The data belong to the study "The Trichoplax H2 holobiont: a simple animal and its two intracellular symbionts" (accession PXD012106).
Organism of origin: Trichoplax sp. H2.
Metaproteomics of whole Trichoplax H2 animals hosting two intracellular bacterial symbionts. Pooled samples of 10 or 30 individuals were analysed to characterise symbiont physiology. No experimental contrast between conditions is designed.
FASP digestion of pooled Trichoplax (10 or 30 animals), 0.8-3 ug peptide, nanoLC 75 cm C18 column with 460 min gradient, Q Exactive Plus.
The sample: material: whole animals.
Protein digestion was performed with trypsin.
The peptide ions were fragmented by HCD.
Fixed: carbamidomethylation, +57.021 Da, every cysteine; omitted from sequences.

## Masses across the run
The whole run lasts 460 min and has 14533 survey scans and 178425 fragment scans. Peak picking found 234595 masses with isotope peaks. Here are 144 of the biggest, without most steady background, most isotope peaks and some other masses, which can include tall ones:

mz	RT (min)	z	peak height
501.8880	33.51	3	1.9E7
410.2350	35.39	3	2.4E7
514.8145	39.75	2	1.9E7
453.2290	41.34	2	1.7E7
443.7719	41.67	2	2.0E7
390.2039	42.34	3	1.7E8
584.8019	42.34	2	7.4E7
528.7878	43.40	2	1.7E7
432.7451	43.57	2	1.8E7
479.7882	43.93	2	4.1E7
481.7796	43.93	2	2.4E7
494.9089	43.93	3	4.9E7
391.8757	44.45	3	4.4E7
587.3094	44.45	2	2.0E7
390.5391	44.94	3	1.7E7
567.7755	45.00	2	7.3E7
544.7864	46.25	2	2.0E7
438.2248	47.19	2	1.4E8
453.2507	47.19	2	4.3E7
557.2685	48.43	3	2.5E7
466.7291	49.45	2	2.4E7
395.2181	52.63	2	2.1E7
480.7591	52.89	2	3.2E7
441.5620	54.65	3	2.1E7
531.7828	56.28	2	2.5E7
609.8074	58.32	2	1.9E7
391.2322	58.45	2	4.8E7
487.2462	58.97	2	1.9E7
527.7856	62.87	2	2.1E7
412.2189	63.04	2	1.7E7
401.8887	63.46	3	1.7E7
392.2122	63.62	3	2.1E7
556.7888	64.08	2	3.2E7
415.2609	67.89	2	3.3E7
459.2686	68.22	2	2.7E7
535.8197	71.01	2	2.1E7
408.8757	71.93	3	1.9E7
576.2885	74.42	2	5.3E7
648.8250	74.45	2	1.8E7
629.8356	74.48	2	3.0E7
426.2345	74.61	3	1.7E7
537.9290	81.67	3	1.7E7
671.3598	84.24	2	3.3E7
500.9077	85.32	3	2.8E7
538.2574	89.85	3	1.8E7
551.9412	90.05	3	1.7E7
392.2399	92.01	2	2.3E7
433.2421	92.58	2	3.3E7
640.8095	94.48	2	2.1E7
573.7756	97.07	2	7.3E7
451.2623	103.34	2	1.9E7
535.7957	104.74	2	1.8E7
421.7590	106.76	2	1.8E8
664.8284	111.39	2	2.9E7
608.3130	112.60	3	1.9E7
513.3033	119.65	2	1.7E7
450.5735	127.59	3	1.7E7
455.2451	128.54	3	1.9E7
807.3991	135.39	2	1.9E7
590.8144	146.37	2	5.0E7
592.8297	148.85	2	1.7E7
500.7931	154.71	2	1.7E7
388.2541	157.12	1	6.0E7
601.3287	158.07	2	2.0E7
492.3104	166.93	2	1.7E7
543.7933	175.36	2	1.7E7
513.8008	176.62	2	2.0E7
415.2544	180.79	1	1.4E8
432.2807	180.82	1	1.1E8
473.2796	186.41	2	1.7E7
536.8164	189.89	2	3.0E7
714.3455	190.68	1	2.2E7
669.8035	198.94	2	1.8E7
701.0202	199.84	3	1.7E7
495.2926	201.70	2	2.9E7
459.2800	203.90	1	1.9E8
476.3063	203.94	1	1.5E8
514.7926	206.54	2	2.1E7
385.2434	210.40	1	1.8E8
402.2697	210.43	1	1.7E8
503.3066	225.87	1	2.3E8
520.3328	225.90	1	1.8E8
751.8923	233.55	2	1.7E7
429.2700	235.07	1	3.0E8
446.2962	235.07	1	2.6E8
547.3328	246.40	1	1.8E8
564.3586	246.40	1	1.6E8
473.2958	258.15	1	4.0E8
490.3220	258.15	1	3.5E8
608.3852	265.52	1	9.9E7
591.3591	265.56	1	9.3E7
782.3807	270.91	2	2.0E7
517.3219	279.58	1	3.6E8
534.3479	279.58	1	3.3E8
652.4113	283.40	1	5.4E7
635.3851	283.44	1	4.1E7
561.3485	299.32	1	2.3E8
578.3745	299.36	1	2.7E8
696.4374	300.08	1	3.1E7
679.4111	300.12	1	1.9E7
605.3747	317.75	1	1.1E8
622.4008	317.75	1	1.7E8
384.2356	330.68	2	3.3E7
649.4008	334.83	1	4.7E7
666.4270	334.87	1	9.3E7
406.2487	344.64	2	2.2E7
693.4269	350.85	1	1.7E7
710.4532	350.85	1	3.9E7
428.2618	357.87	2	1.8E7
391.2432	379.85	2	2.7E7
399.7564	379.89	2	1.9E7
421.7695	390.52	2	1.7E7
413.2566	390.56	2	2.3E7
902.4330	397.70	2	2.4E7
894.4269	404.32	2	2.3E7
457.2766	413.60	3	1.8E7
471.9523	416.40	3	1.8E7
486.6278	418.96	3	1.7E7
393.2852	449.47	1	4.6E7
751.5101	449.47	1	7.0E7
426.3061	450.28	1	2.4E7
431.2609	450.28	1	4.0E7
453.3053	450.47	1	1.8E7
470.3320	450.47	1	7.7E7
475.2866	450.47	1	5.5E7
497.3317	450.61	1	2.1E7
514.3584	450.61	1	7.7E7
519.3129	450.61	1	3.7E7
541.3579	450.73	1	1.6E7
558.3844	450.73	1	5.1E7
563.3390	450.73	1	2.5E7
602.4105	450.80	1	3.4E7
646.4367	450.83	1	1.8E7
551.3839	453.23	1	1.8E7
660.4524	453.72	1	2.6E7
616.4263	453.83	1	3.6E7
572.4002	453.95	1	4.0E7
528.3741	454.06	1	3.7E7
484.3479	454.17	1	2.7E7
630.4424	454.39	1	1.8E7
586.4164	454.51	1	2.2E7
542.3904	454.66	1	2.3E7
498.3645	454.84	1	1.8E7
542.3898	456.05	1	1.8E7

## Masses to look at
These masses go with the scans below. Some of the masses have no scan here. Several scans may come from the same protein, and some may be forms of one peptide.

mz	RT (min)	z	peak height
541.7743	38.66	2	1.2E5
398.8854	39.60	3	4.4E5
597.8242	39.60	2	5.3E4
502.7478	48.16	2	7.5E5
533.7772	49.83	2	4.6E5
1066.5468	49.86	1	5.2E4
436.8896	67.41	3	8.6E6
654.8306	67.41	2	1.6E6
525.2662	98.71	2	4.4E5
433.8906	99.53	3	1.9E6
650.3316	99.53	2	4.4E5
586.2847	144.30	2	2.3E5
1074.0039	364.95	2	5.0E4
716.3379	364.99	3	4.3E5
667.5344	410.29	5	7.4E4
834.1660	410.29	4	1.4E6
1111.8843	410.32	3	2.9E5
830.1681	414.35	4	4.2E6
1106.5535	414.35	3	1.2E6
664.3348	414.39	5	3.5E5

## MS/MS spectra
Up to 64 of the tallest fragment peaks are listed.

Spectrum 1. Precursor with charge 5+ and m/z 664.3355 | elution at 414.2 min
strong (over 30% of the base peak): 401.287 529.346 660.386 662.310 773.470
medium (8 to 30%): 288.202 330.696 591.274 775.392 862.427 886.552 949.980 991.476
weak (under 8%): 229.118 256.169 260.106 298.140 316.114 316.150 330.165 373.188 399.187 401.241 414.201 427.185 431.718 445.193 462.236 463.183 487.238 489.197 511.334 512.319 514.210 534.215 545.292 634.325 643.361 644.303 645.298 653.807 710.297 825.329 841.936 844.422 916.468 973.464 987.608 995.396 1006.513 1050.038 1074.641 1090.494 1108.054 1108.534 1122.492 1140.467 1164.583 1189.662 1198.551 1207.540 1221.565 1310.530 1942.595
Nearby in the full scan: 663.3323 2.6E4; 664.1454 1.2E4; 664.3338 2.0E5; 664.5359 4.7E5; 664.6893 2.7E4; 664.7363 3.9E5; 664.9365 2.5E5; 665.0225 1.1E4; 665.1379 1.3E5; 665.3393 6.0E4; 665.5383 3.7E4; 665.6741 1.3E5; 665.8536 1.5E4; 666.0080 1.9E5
Peak annotations: 288.202 [y2] | 401.287 [y3] | 529.346 [y4] | 660.386 [y5] | 330.696 [y5(2+)] | 773.470 [y6] | 886.552 [y7] | 987.608 [y8] | 1074.641 [y9] | 1189.662 [y10] | 841.936 [y14(2+)] | 949.980 [y16(2+)] | 1006.513 [y17(2+)] | 1050.038 [y18(2+)] | 462.236 [b4] | 591.274 [b5] | 662.310 [b6] | 775.392 [b7] | 862.427 [b8] | 431.718 [b8(2+)] | 991.476 [b9] | 653.807 [b12(2+)] | 1122.492 [b20(2+)] | 511.334 [y4-H2O] | 512.319 [y4-NH3] | 643.361 [y5-NH3] | 644.303 [b6-H2O] | 645.298 [b6-NH3] | 844.422 [b8-H2O] | 973.464 [b9-H2O] | 487.238 [b9-H2O(2+)] | 1207.540 [b22-H2O(2+)] | 229.118 [int LD] | 260.106 [int MQ] | 298.140 [int LDS-H2O] | 316.114 [int DEA] | 316.150 [int LDS] | 330.165 [int ISE] | 373.188 [int IMQ] | 445.193 [int SELD] | 463.183 [int AFDE]
Candidates, best first:
1. KAFDEAISELDSLSEDSYKDSTLIMQLLR	very high

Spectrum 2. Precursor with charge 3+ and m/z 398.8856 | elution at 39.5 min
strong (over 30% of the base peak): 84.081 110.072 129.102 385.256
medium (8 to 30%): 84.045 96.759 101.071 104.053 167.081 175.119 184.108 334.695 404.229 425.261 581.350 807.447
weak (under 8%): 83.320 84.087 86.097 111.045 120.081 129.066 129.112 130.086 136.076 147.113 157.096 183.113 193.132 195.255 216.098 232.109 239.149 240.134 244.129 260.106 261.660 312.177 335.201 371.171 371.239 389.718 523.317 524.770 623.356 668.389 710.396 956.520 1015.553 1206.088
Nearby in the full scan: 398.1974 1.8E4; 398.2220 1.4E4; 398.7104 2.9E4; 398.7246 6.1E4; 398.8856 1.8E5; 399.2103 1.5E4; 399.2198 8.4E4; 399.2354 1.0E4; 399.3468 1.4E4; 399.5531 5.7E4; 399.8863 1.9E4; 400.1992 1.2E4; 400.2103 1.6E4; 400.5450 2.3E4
Peak annotations: 175.119 [y1] | 385.256 [y3] | 193.132 [y3(2+)] | 261.660 [y4(2+)] | 623.356 [y5] | 710.396 [y6] | 807.447 [y7] | 404.229 [y7(2+)] | 524.770 [y9-H2O(2+)] | 239.149 [b2-H2O] | 240.134 [b2-NH3] | 371.171 [b3-NH3] | 232.109 [int QM-CO] | 260.106 [int QM] | 84.045 [imm(Q-NH3)] | 84.081 [imm(K-NH3)] | 86.097 [imm(L/I)] | 101.071 [imm(Q)] | 104.053 [imm(M)] | 110.072 [imm(H)] | 129.112 [imm(R)]
Candidates, best first:
1. KQMPSTHPIR	very high

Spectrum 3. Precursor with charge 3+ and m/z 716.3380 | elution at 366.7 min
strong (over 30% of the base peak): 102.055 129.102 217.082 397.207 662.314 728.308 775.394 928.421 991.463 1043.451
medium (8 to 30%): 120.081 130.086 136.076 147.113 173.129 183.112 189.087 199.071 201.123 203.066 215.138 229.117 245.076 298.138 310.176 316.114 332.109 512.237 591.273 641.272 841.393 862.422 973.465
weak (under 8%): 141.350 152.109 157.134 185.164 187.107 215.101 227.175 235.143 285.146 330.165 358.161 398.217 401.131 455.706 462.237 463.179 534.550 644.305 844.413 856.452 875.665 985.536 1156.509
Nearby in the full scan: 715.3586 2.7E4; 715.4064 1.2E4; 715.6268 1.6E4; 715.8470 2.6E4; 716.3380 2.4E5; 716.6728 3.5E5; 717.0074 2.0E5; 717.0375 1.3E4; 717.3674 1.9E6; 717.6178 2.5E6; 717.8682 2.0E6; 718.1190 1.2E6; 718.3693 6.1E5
Compared with scan 1, the neutral mass is about 1170.65 Da lighter. Recurring here: that scan's b4, b5, b6, b7, b8 and b9.
Peak annotations: 147.113 [y1] | 310.176 [y2] | 397.207 [y3] | 512.237 [y4] | 641.272 [y5] | 728.308 [y6] | 841.393 [y7] | 928.421 [y8] | 1043.451 [y9] | 462.237 [b4] | 591.273 [b5] | 662.314 [b6] | 775.394 [b7] | 862.422 [b8] | 991.463 [b9] | 129.102 [y1-H2O] | 130.086 [y1-NH3] | 455.706 [y8-H2O(2+)] | 183.112 [b2-NH3] | 644.305 [b6-H2O] | 844.413 [b8-H2O] | 973.465 [b9-H2O] | 173.129 [int IS-CO] | 189.087 [int SE-CO] | 199.071 [int SE-H2O] | 201.123 [int IS] | 203.066 [int DS] | 217.082 [int SE] | 229.117 [int LD] | 245.076 [int DE] | 316.114 [int DEA] | 330.165 [int ISE] | 332.109 [int SED] | 358.161 [int ELD] | 463.179 [int AFDE] | 102.055 [imm(E)] | 120.081 [imm(F)] | 136.076 [imm(Y)]
Candidates, best first:
1. KAFDEAISELDSLSEDSYK	very high

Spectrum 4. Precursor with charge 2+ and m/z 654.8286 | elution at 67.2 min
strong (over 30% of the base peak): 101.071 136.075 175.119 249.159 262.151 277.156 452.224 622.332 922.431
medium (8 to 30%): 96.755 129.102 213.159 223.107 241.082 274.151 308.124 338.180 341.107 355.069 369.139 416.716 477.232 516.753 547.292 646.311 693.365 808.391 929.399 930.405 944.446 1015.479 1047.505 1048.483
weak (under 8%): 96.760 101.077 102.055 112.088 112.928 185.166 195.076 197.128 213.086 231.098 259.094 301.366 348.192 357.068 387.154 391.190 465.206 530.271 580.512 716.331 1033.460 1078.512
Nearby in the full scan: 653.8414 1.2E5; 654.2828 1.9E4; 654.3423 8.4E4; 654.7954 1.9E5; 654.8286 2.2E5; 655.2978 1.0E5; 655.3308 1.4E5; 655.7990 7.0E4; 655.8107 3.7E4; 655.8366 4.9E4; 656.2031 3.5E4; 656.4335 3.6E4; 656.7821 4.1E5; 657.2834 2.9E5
Peak annotations: 175.119 [y1] | 262.151 [y2] | 391.190 [y3] | 547.292 [y4] | 416.716 [y7(2+)] | 516.753 [y9(2+)] | 277.156 [b2] | 348.192 [b3] | 477.232 [b4] | 1047.505 [b9] | 530.271 [y4-NH3] | 716.331 [y6-NH3] | 944.446 [y8-NH3] | 1015.479 [y9-NH3] | 249.159 [a2] | 646.311 [precursor-NH3(2+)] | 102.055 [imm(E)] | 112.088 [imm(R-NH3)] | 136.075 [imm(Y)]
Candidates, best first:
1. YLAEVADRESR	very high
Probable co-eluting peptide: EEQNDAGINYR (2+, m/z 654.80): 338.180 [y2] | 452.224 [y3] | 622.332 [y5] | 693.365 [y6] | 808.391 [y7] | 922.431 [y8]

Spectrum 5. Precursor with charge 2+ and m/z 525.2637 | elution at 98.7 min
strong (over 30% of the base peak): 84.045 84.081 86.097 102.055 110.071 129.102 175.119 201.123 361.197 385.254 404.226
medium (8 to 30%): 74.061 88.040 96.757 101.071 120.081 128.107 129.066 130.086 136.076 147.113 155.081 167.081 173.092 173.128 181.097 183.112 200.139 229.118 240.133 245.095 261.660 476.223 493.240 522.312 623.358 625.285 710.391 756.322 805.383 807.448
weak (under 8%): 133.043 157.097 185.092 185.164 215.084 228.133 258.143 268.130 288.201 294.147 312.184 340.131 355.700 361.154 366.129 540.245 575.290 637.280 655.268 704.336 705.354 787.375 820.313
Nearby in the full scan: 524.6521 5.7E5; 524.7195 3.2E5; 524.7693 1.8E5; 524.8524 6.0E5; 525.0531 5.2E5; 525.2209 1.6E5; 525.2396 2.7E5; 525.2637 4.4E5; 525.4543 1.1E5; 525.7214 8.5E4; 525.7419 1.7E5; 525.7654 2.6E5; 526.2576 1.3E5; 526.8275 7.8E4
Compared with scan 2, the neutral mass is about 145.12 Da lighter. Recurring here: that scan's y1, y3, y4(2+), y5, y6, y7 and y7(2+).
Peak annotations: 175.119 [y1] | 288.201 [y2] | 385.254 [y3] | 522.312 [y4] | 261.660 [y4(2+)] | 623.358 [y5] | 312.184 [y5(2+)] | 710.391 [y6] | 355.700 [y6(2+)] | 807.448 [y7] | 404.226 [y7(2+)] | 340.131 [b3] | 84.045 [a1] | 215.084 [a2] | 74.061 [imm(T)] | 86.097 [imm(L/I)] | 101.071 [imm(Q)] | 110.071 [imm(H)]
Candidates, best first:
1. [-17.0265]-QMPSTHPIR	very high

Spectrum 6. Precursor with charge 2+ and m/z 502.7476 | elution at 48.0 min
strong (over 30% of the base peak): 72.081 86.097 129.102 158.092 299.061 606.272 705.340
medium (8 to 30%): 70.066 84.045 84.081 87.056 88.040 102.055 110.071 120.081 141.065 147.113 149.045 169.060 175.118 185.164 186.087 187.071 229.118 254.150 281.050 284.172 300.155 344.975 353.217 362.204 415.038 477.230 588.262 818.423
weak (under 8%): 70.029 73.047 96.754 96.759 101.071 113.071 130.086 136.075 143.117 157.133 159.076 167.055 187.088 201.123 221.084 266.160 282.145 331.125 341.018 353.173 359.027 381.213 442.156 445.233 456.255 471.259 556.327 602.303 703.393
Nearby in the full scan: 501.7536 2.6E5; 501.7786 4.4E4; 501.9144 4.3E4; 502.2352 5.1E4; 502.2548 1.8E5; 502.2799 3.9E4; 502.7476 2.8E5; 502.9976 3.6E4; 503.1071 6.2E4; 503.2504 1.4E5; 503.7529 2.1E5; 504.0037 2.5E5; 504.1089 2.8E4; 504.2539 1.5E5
Peak annotations: 147.113 [y1] | 362.204 [y3] | 477.230 [y4] | 606.272 [y5] | 705.340 [y6] | 353.173 [y6(2+)] | 818.423 [y7] | 187.071 [b2] | 300.155 [b3] | 129.102 [y1-H2O] | 130.086 [y1-NH3] | 588.262 [y5-H2O] | 169.060 [b2-H2O] | 282.145 [b3-H2O] | 381.213 [b4-H2O] | 102.055 [a1] | 159.076 [a2] | 201.123 [int VE-CO] | 229.118 [int VE] | 331.125 [int DSQ] | 72.081 [imm(V)] | 84.045 [imm(E-H2O)] | 84.081 [imm(K-NH3)] | 86.097 [imm(L/I)] | 88.040 [imm(D)] | 101.071 [imm(Q)]
Candidates, best first:
1. EGIVEDSQK	very high

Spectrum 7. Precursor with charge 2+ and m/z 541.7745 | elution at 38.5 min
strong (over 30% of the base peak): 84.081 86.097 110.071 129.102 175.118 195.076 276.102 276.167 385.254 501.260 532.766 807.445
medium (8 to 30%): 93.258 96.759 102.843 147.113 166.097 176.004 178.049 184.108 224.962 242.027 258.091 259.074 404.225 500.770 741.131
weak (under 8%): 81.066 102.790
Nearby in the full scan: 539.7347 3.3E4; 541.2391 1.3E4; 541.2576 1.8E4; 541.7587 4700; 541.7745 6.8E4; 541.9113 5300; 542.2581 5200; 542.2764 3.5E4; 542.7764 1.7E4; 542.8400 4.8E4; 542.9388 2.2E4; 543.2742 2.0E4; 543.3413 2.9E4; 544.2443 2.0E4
Relative to scan 5, this peptide measures about 33.02 Da heavier. Recurring here: that scan's y1, y3, y7 and y7(2+).
Peak annotations: 175.118 [y1] | 385.254 [y3] | 807.445 [y7] | 404.225 [y7(2+)] | 276.102 [b2] | 258.091 [b2-H2O] | 259.074 [b2-NH3] | 532.766 [precursor-H2O(2+)] | 86.097 [imm(L/I)] | 110.071 [imm(H)]
Candidates, best first:
1. QM[+15.9949]PSTHPIR	high

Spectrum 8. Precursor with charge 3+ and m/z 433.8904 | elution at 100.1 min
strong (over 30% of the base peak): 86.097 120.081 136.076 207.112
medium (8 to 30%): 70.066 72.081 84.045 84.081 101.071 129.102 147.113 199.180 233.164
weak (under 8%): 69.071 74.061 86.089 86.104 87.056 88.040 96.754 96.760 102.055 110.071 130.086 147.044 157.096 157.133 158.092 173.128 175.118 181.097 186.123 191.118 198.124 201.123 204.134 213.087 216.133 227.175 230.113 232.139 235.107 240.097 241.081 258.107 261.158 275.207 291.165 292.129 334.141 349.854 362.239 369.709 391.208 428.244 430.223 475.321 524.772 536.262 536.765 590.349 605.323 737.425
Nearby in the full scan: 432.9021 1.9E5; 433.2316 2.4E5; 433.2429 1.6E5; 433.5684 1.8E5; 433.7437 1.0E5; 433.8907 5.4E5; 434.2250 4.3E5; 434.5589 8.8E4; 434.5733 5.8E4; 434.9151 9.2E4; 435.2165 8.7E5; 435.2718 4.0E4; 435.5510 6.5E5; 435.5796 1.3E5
Peak annotations: 147.113 [y1] | 74.061 [y1(2+)] | 275.207 [y2] | 362.239 [y3] | 475.321 [y4] | 590.349 [y5] | 737.425 [y6] | 235.107 [b2] | 129.102 [y1-H2O] | 130.086 [y1-NH3] | 524.772 [y9-NH3(2+)] | 207.112 [a2] | 173.128 [int LS-CO] | 198.124 [int SK-H2O] | 201.123 [int LS] | 216.133 [int SK] | 230.113 [int QE-CO] | 240.097 [int QE-H2O] | 258.107 [int QE] | 292.129 [int YQ] | 334.141 [int AFD] | 84.045 [imm(E-H2O)] | 84.081 [imm(K-NH3)] | 86.097 [imm(L/I)] | 88.040 [imm(D)] | 101.071 [imm(Q)] | 102.055 [imm(E)] | 120.081 [imm(F)] | 136.076 [imm(Y)]
Candidates, best first:
1. AYQEAFDLSKK	very high

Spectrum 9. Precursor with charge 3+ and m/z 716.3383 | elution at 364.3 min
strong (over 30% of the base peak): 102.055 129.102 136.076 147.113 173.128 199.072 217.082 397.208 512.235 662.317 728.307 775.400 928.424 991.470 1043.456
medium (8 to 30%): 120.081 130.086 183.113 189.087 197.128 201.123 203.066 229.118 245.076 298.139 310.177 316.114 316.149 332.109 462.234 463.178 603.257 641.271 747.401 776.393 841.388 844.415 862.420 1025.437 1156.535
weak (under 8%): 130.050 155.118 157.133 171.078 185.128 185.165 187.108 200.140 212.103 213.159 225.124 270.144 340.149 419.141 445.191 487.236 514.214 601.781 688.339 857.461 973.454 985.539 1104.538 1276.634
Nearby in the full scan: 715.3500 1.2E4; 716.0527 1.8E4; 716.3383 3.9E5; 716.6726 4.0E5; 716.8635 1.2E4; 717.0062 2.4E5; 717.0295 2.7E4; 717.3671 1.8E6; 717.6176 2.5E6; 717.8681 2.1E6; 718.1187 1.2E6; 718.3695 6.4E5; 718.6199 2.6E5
The same precursor as scan 3, but 2 min earlier. The peaks in common include scan 3's y2, y3, y4, y5, y6, y7, y8 and y9.
Peak annotations: 147.113 [y1] | 310.177 [y2] | 397.208 [y3] | 512.235 [y4] | 641.271 [y5] | 728.307 [y6] | 841.388 [y7] | 928.424 [y8] | 1043.456 [y9] | 1156.535 [y10] | 200.140 [b2] | 462.234 [b4] | 662.317 [b6] | 775.400 [b7] | 862.420 [b8] | 991.470 [b9] | 1104.538 [b10] | 129.102 [y1-H2O] | 130.086 [y1-NH3] | 1025.437 [y9-H2O] | 183.113 [b2-NH3] | 844.415 [b8-H2O] | 973.454 [b9-H2O] | 487.236 [b9-H2O(2+)] | 601.781 [b11-NH3(2+)] | 747.401 [a7] | 157.133 [int AI-CO] | 173.128 [int IS-CO] | 185.128 [int AI] | 189.087 [int SE-CO] | 199.072 [int SE-H2O] | 201.123 [int IS] | 203.066 [int DS] | 217.082 [int SE] | 229.118 [int LD] | 245.076 [int DE] | 298.139 [int LDS-H2O] | 316.114 [int DEA] | 316.149 [int LDS] | 332.109 [int SED] | 419.141 [int SEDS] | 445.191 [int SELD] | 102.055 [imm(E)] | 120.081 [imm(F)] | 136.076 [imm(Y)]
Candidates, best first:
1. KAFDEAISELDSLSEDSYK	very high

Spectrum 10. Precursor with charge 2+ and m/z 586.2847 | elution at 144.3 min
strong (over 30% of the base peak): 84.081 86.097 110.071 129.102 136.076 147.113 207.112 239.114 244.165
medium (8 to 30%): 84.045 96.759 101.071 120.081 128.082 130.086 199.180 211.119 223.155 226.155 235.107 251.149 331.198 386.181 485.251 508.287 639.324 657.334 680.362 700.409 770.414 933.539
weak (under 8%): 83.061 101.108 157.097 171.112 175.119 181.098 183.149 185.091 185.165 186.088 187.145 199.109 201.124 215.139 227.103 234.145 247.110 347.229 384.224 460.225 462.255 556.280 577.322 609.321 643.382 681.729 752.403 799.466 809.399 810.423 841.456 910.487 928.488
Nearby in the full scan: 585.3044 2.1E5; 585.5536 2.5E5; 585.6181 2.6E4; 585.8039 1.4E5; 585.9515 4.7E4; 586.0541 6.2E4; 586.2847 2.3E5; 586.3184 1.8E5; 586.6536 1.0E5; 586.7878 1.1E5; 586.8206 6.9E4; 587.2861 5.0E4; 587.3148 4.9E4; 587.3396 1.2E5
Compared with scan 8, this peptide measures about 128.09 Da lighter. Recurring here: that scan's b2 and y1. Shifted by that mass: scan 8's y3 to 234.145 (y2 here), y4 to 347.229 (y3 here), y5 to 462.255 (y4 here), y6 to 609.321 (y5 here).
Peak annotations: 147.113 [y1] | 234.145 [y2] | 347.229 [y3] | 462.255 [y4] | 609.321 [y5] | 680.362 [y6] | 809.399 [y7] | 235.107 [b2] | 129.102 [y1-H2O] | 130.086 [y1-NH3] | 460.225 [y8-H2O(2+)] | 207.112 [a2] | 84.045 [imm(E-H2O)] | 84.081 [imm(K-NH3)] | 86.097 [imm(L/I)] | 101.071 [imm(Q)] | 101.108 [imm(K)] | 120.081 [imm(F)] | 136.076 [imm(Y)]
Candidates, best first:
1. AYQEAFDLSK	very high

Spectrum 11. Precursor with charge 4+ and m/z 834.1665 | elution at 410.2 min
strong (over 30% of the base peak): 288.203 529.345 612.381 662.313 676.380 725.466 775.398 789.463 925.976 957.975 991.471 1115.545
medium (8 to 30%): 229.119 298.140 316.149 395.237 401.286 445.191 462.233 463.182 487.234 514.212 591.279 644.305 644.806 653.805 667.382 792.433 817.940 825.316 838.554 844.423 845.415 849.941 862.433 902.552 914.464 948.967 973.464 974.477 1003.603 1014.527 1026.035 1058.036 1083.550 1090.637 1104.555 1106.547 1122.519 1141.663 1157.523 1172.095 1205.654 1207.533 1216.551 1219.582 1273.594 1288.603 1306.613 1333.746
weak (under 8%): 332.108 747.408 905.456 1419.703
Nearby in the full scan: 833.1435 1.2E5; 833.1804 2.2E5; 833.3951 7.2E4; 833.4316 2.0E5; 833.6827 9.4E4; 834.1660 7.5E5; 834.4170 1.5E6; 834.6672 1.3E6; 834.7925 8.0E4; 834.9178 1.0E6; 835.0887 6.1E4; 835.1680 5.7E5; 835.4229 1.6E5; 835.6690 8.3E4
Compared with scan 1, this peptide measures about 16.00 Da heavier. Shared peaks include scan 1's b6, b7, b8, b9, b12(2+), y2, y3 and y4. Shifted by that mass: scan 1's y5 to 676.380, y6 to 789.463, y7 to 902.552, y8 to 1003.603, y9 to 1090.637.
Peak annotations: 288.203 [y2] | 401.286 [y3] | 529.345 [y4] | 676.380 [y5] | 789.463 [y6] | 395.237 [y6(2+)] | 902.552 [y7] | 1003.603 [y8] | 1090.637 [y9] | 1205.654 [y10] | 1333.746 [y11] | 667.382 [y11(2+)] | 792.433 [y13(2+)] | 849.941 [y14(2+)] | 914.464 [y15(2+)] | 957.975 [y16(2+)] | 1014.527 [y17(2+)] | 1058.036 [y18(2+)] | 1115.545 [y19(2+)] | 1172.095 [y20(2+)] | 462.233 [b4] | 591.279 [b5] | 662.313 [b6] | 775.398 [b7] | 862.433 [b8] | 991.471 [b9] | 1104.555 [b10] | 1219.582 [b11] | 1306.613 [b12] | 653.805 [b12(2+)] | 1419.703 [b13] | 1122.519 [b20(2+)] | 1216.551 [b22(2+)] | 612.381 [y5-CH4SO] | 725.466 [y6-CH4SO] | 838.554 [y7-CH4SO] | 1141.663 [y10-CH4SO] | 817.940 [y14-CH4SO(2+)] | 905.456 [y15-H2O(2+)] | 925.976 [y16-CH4SO(2+)] | 948.967 [y16-H2O(2+)] | 1026.035 [y18-CH4SO(2+)] | 1083.550 [y19-CH4SO(2+)] | 1106.547 [y19-H2O(2+)] | 644.305 [b6-H2O] | 844.423 [b8-H2O] | 845.415 [b8-NH3] | 973.464 [b9-H2O] | 487.234 [b9-H2O(2+)] | 1288.603 [b12-H2O] | 644.806 [b12-H2O(2+)] | 1157.523 [b21-NH3(2+)] | 1207.533 [b22-H2O(2+)] | 747.408 [a7] | 229.119 [int LD] | 298.140 [int LDS-H2O] | 316.149 [int LDS] | 332.108 [int SED] | 445.191 [int SELD] | 463.182 [int AFDE]
Candidates, best first:
1. KAFDEAISELDSLSEDSYKDSTLIM[+15.9949]QLLR	very high

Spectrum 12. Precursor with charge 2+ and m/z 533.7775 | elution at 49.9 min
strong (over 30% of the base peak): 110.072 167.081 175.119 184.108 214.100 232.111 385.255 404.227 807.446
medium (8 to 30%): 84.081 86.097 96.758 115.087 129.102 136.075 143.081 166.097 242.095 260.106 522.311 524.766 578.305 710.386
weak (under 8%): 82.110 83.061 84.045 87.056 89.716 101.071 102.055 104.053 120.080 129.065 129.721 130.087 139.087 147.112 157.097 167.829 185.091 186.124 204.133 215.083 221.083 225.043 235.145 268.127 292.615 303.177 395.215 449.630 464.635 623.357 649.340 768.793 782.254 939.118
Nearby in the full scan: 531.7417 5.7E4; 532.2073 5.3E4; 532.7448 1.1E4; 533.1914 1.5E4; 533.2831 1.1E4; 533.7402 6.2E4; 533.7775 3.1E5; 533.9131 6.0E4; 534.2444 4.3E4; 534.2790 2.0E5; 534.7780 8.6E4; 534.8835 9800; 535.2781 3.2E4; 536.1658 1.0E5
Against scan 7, the neutral mass is about 15.99 Da lighter. The peaks in common include scan 7's y1, y3, y7 and y7(2+). Moved by the same mass: scan 7's b2 to 260.106.
Peak annotations: 175.119 [y1] | 385.255 [y3] | 522.311 [y4] | 623.357 [y5] | 807.446 [y7] | 404.227 [y7(2+)] | 260.106 [b2] | 303.177 [y5-H2O(2+)] | 242.095 [b2-H2O] | 101.071 [a1] | 232.111 [a2] | 524.766 [precursor-H2O(2+)] | 157.097 [int PS-CO] | 167.081 [int PS-H2O] | 185.091 [int PS] | 84.045 [imm(Q-NH3)] | 86.097 [imm(L/I)] | 104.053 [imm(M)] | 110.072 [imm(H)]
Candidates, best first:
1. QMPSTHPIR	very high

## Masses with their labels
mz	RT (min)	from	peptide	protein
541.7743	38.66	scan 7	QM[+15.9949]PSTHPIR	14-3-3 domain-containing protein (B3S468)
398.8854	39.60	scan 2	KQMPSTHPIR	14-3-3 domain-containing protein (B3S468)
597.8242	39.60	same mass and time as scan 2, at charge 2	KQMPSTHPIR	14-3-3 domain-containing protein (B3S468)
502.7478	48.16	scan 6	EGIVEDSQK	14-3-3 domain-containing protein (B3S468)
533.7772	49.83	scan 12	QMPSTHPIR	14-3-3 domain-containing protein (B3S468)
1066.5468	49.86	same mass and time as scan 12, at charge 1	QMPSTHPIR	14-3-3 domain-containing protein (B3S468)
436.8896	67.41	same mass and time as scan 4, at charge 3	YLAEVADRESR	14-3-3 domain-containing protein (B3S468)
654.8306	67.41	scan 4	YLAEVADRESR	14-3-3 domain-containing protein (B3S468)
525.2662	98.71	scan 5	[-17.0265]-QMPSTHPIR	14-3-3 domain-containing protein (B3S468)
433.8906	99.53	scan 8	AYQEAFDLSKK	14-3-3 domain-containing protein (B3S468)
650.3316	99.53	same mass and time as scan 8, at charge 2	AYQEAFDLSKK	14-3-3 domain-containing protein (B3S468)
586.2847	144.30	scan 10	AYQEAFDLSK	14-3-3 domain-containing protein (B3S468)
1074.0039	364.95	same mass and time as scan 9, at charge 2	KAFDEAISELDSLSEDSYK	14-3-3 domain-containing protein (B3S468)
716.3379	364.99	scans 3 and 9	KAFDEAISELDSLSEDSYK	14-3-3 domain-containing protein (B3S468)
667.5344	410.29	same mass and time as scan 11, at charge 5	KAFDEAISELDSLSEDSYKDSTLIM[+15.9949]QLLR	14-3-3 domain-containing protein (B3S468)
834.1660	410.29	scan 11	KAFDEAISELDSLSEDSYKDSTLIM[+15.9949]QLLR	14-3-3 domain-containing protein (B3S468)
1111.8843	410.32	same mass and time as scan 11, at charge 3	KAFDEAISELDSLSEDSYKDSTLIM[+15.9949]QLLR	14-3-3 domain-containing protein (B3S468)
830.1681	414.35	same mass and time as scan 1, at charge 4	KAFDEAISELDSLSEDSYKDSTLIMQLLR	14-3-3 domain-containing protein (B3S468)
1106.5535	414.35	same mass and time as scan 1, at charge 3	KAFDEAISELDSLSEDSYKDSTLIMQLLR	14-3-3 domain-containing protein (B3S468)
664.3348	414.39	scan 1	KAFDEAISELDSLSEDSYKDSTLIMQLLR	14-3-3 domain-containing protein (B3S468)

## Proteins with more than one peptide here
- Scans 1, 2, 3, 4, 5, 6, 7, 8, 9, 10, 11 and 12: 8 peptides of 14-3-3 domain-containing protein (TRIADDRAFT_63361, B3S468, Trichoplax adhaerens). These scans cover residues 132-171 and 198-226 of its 246 residues.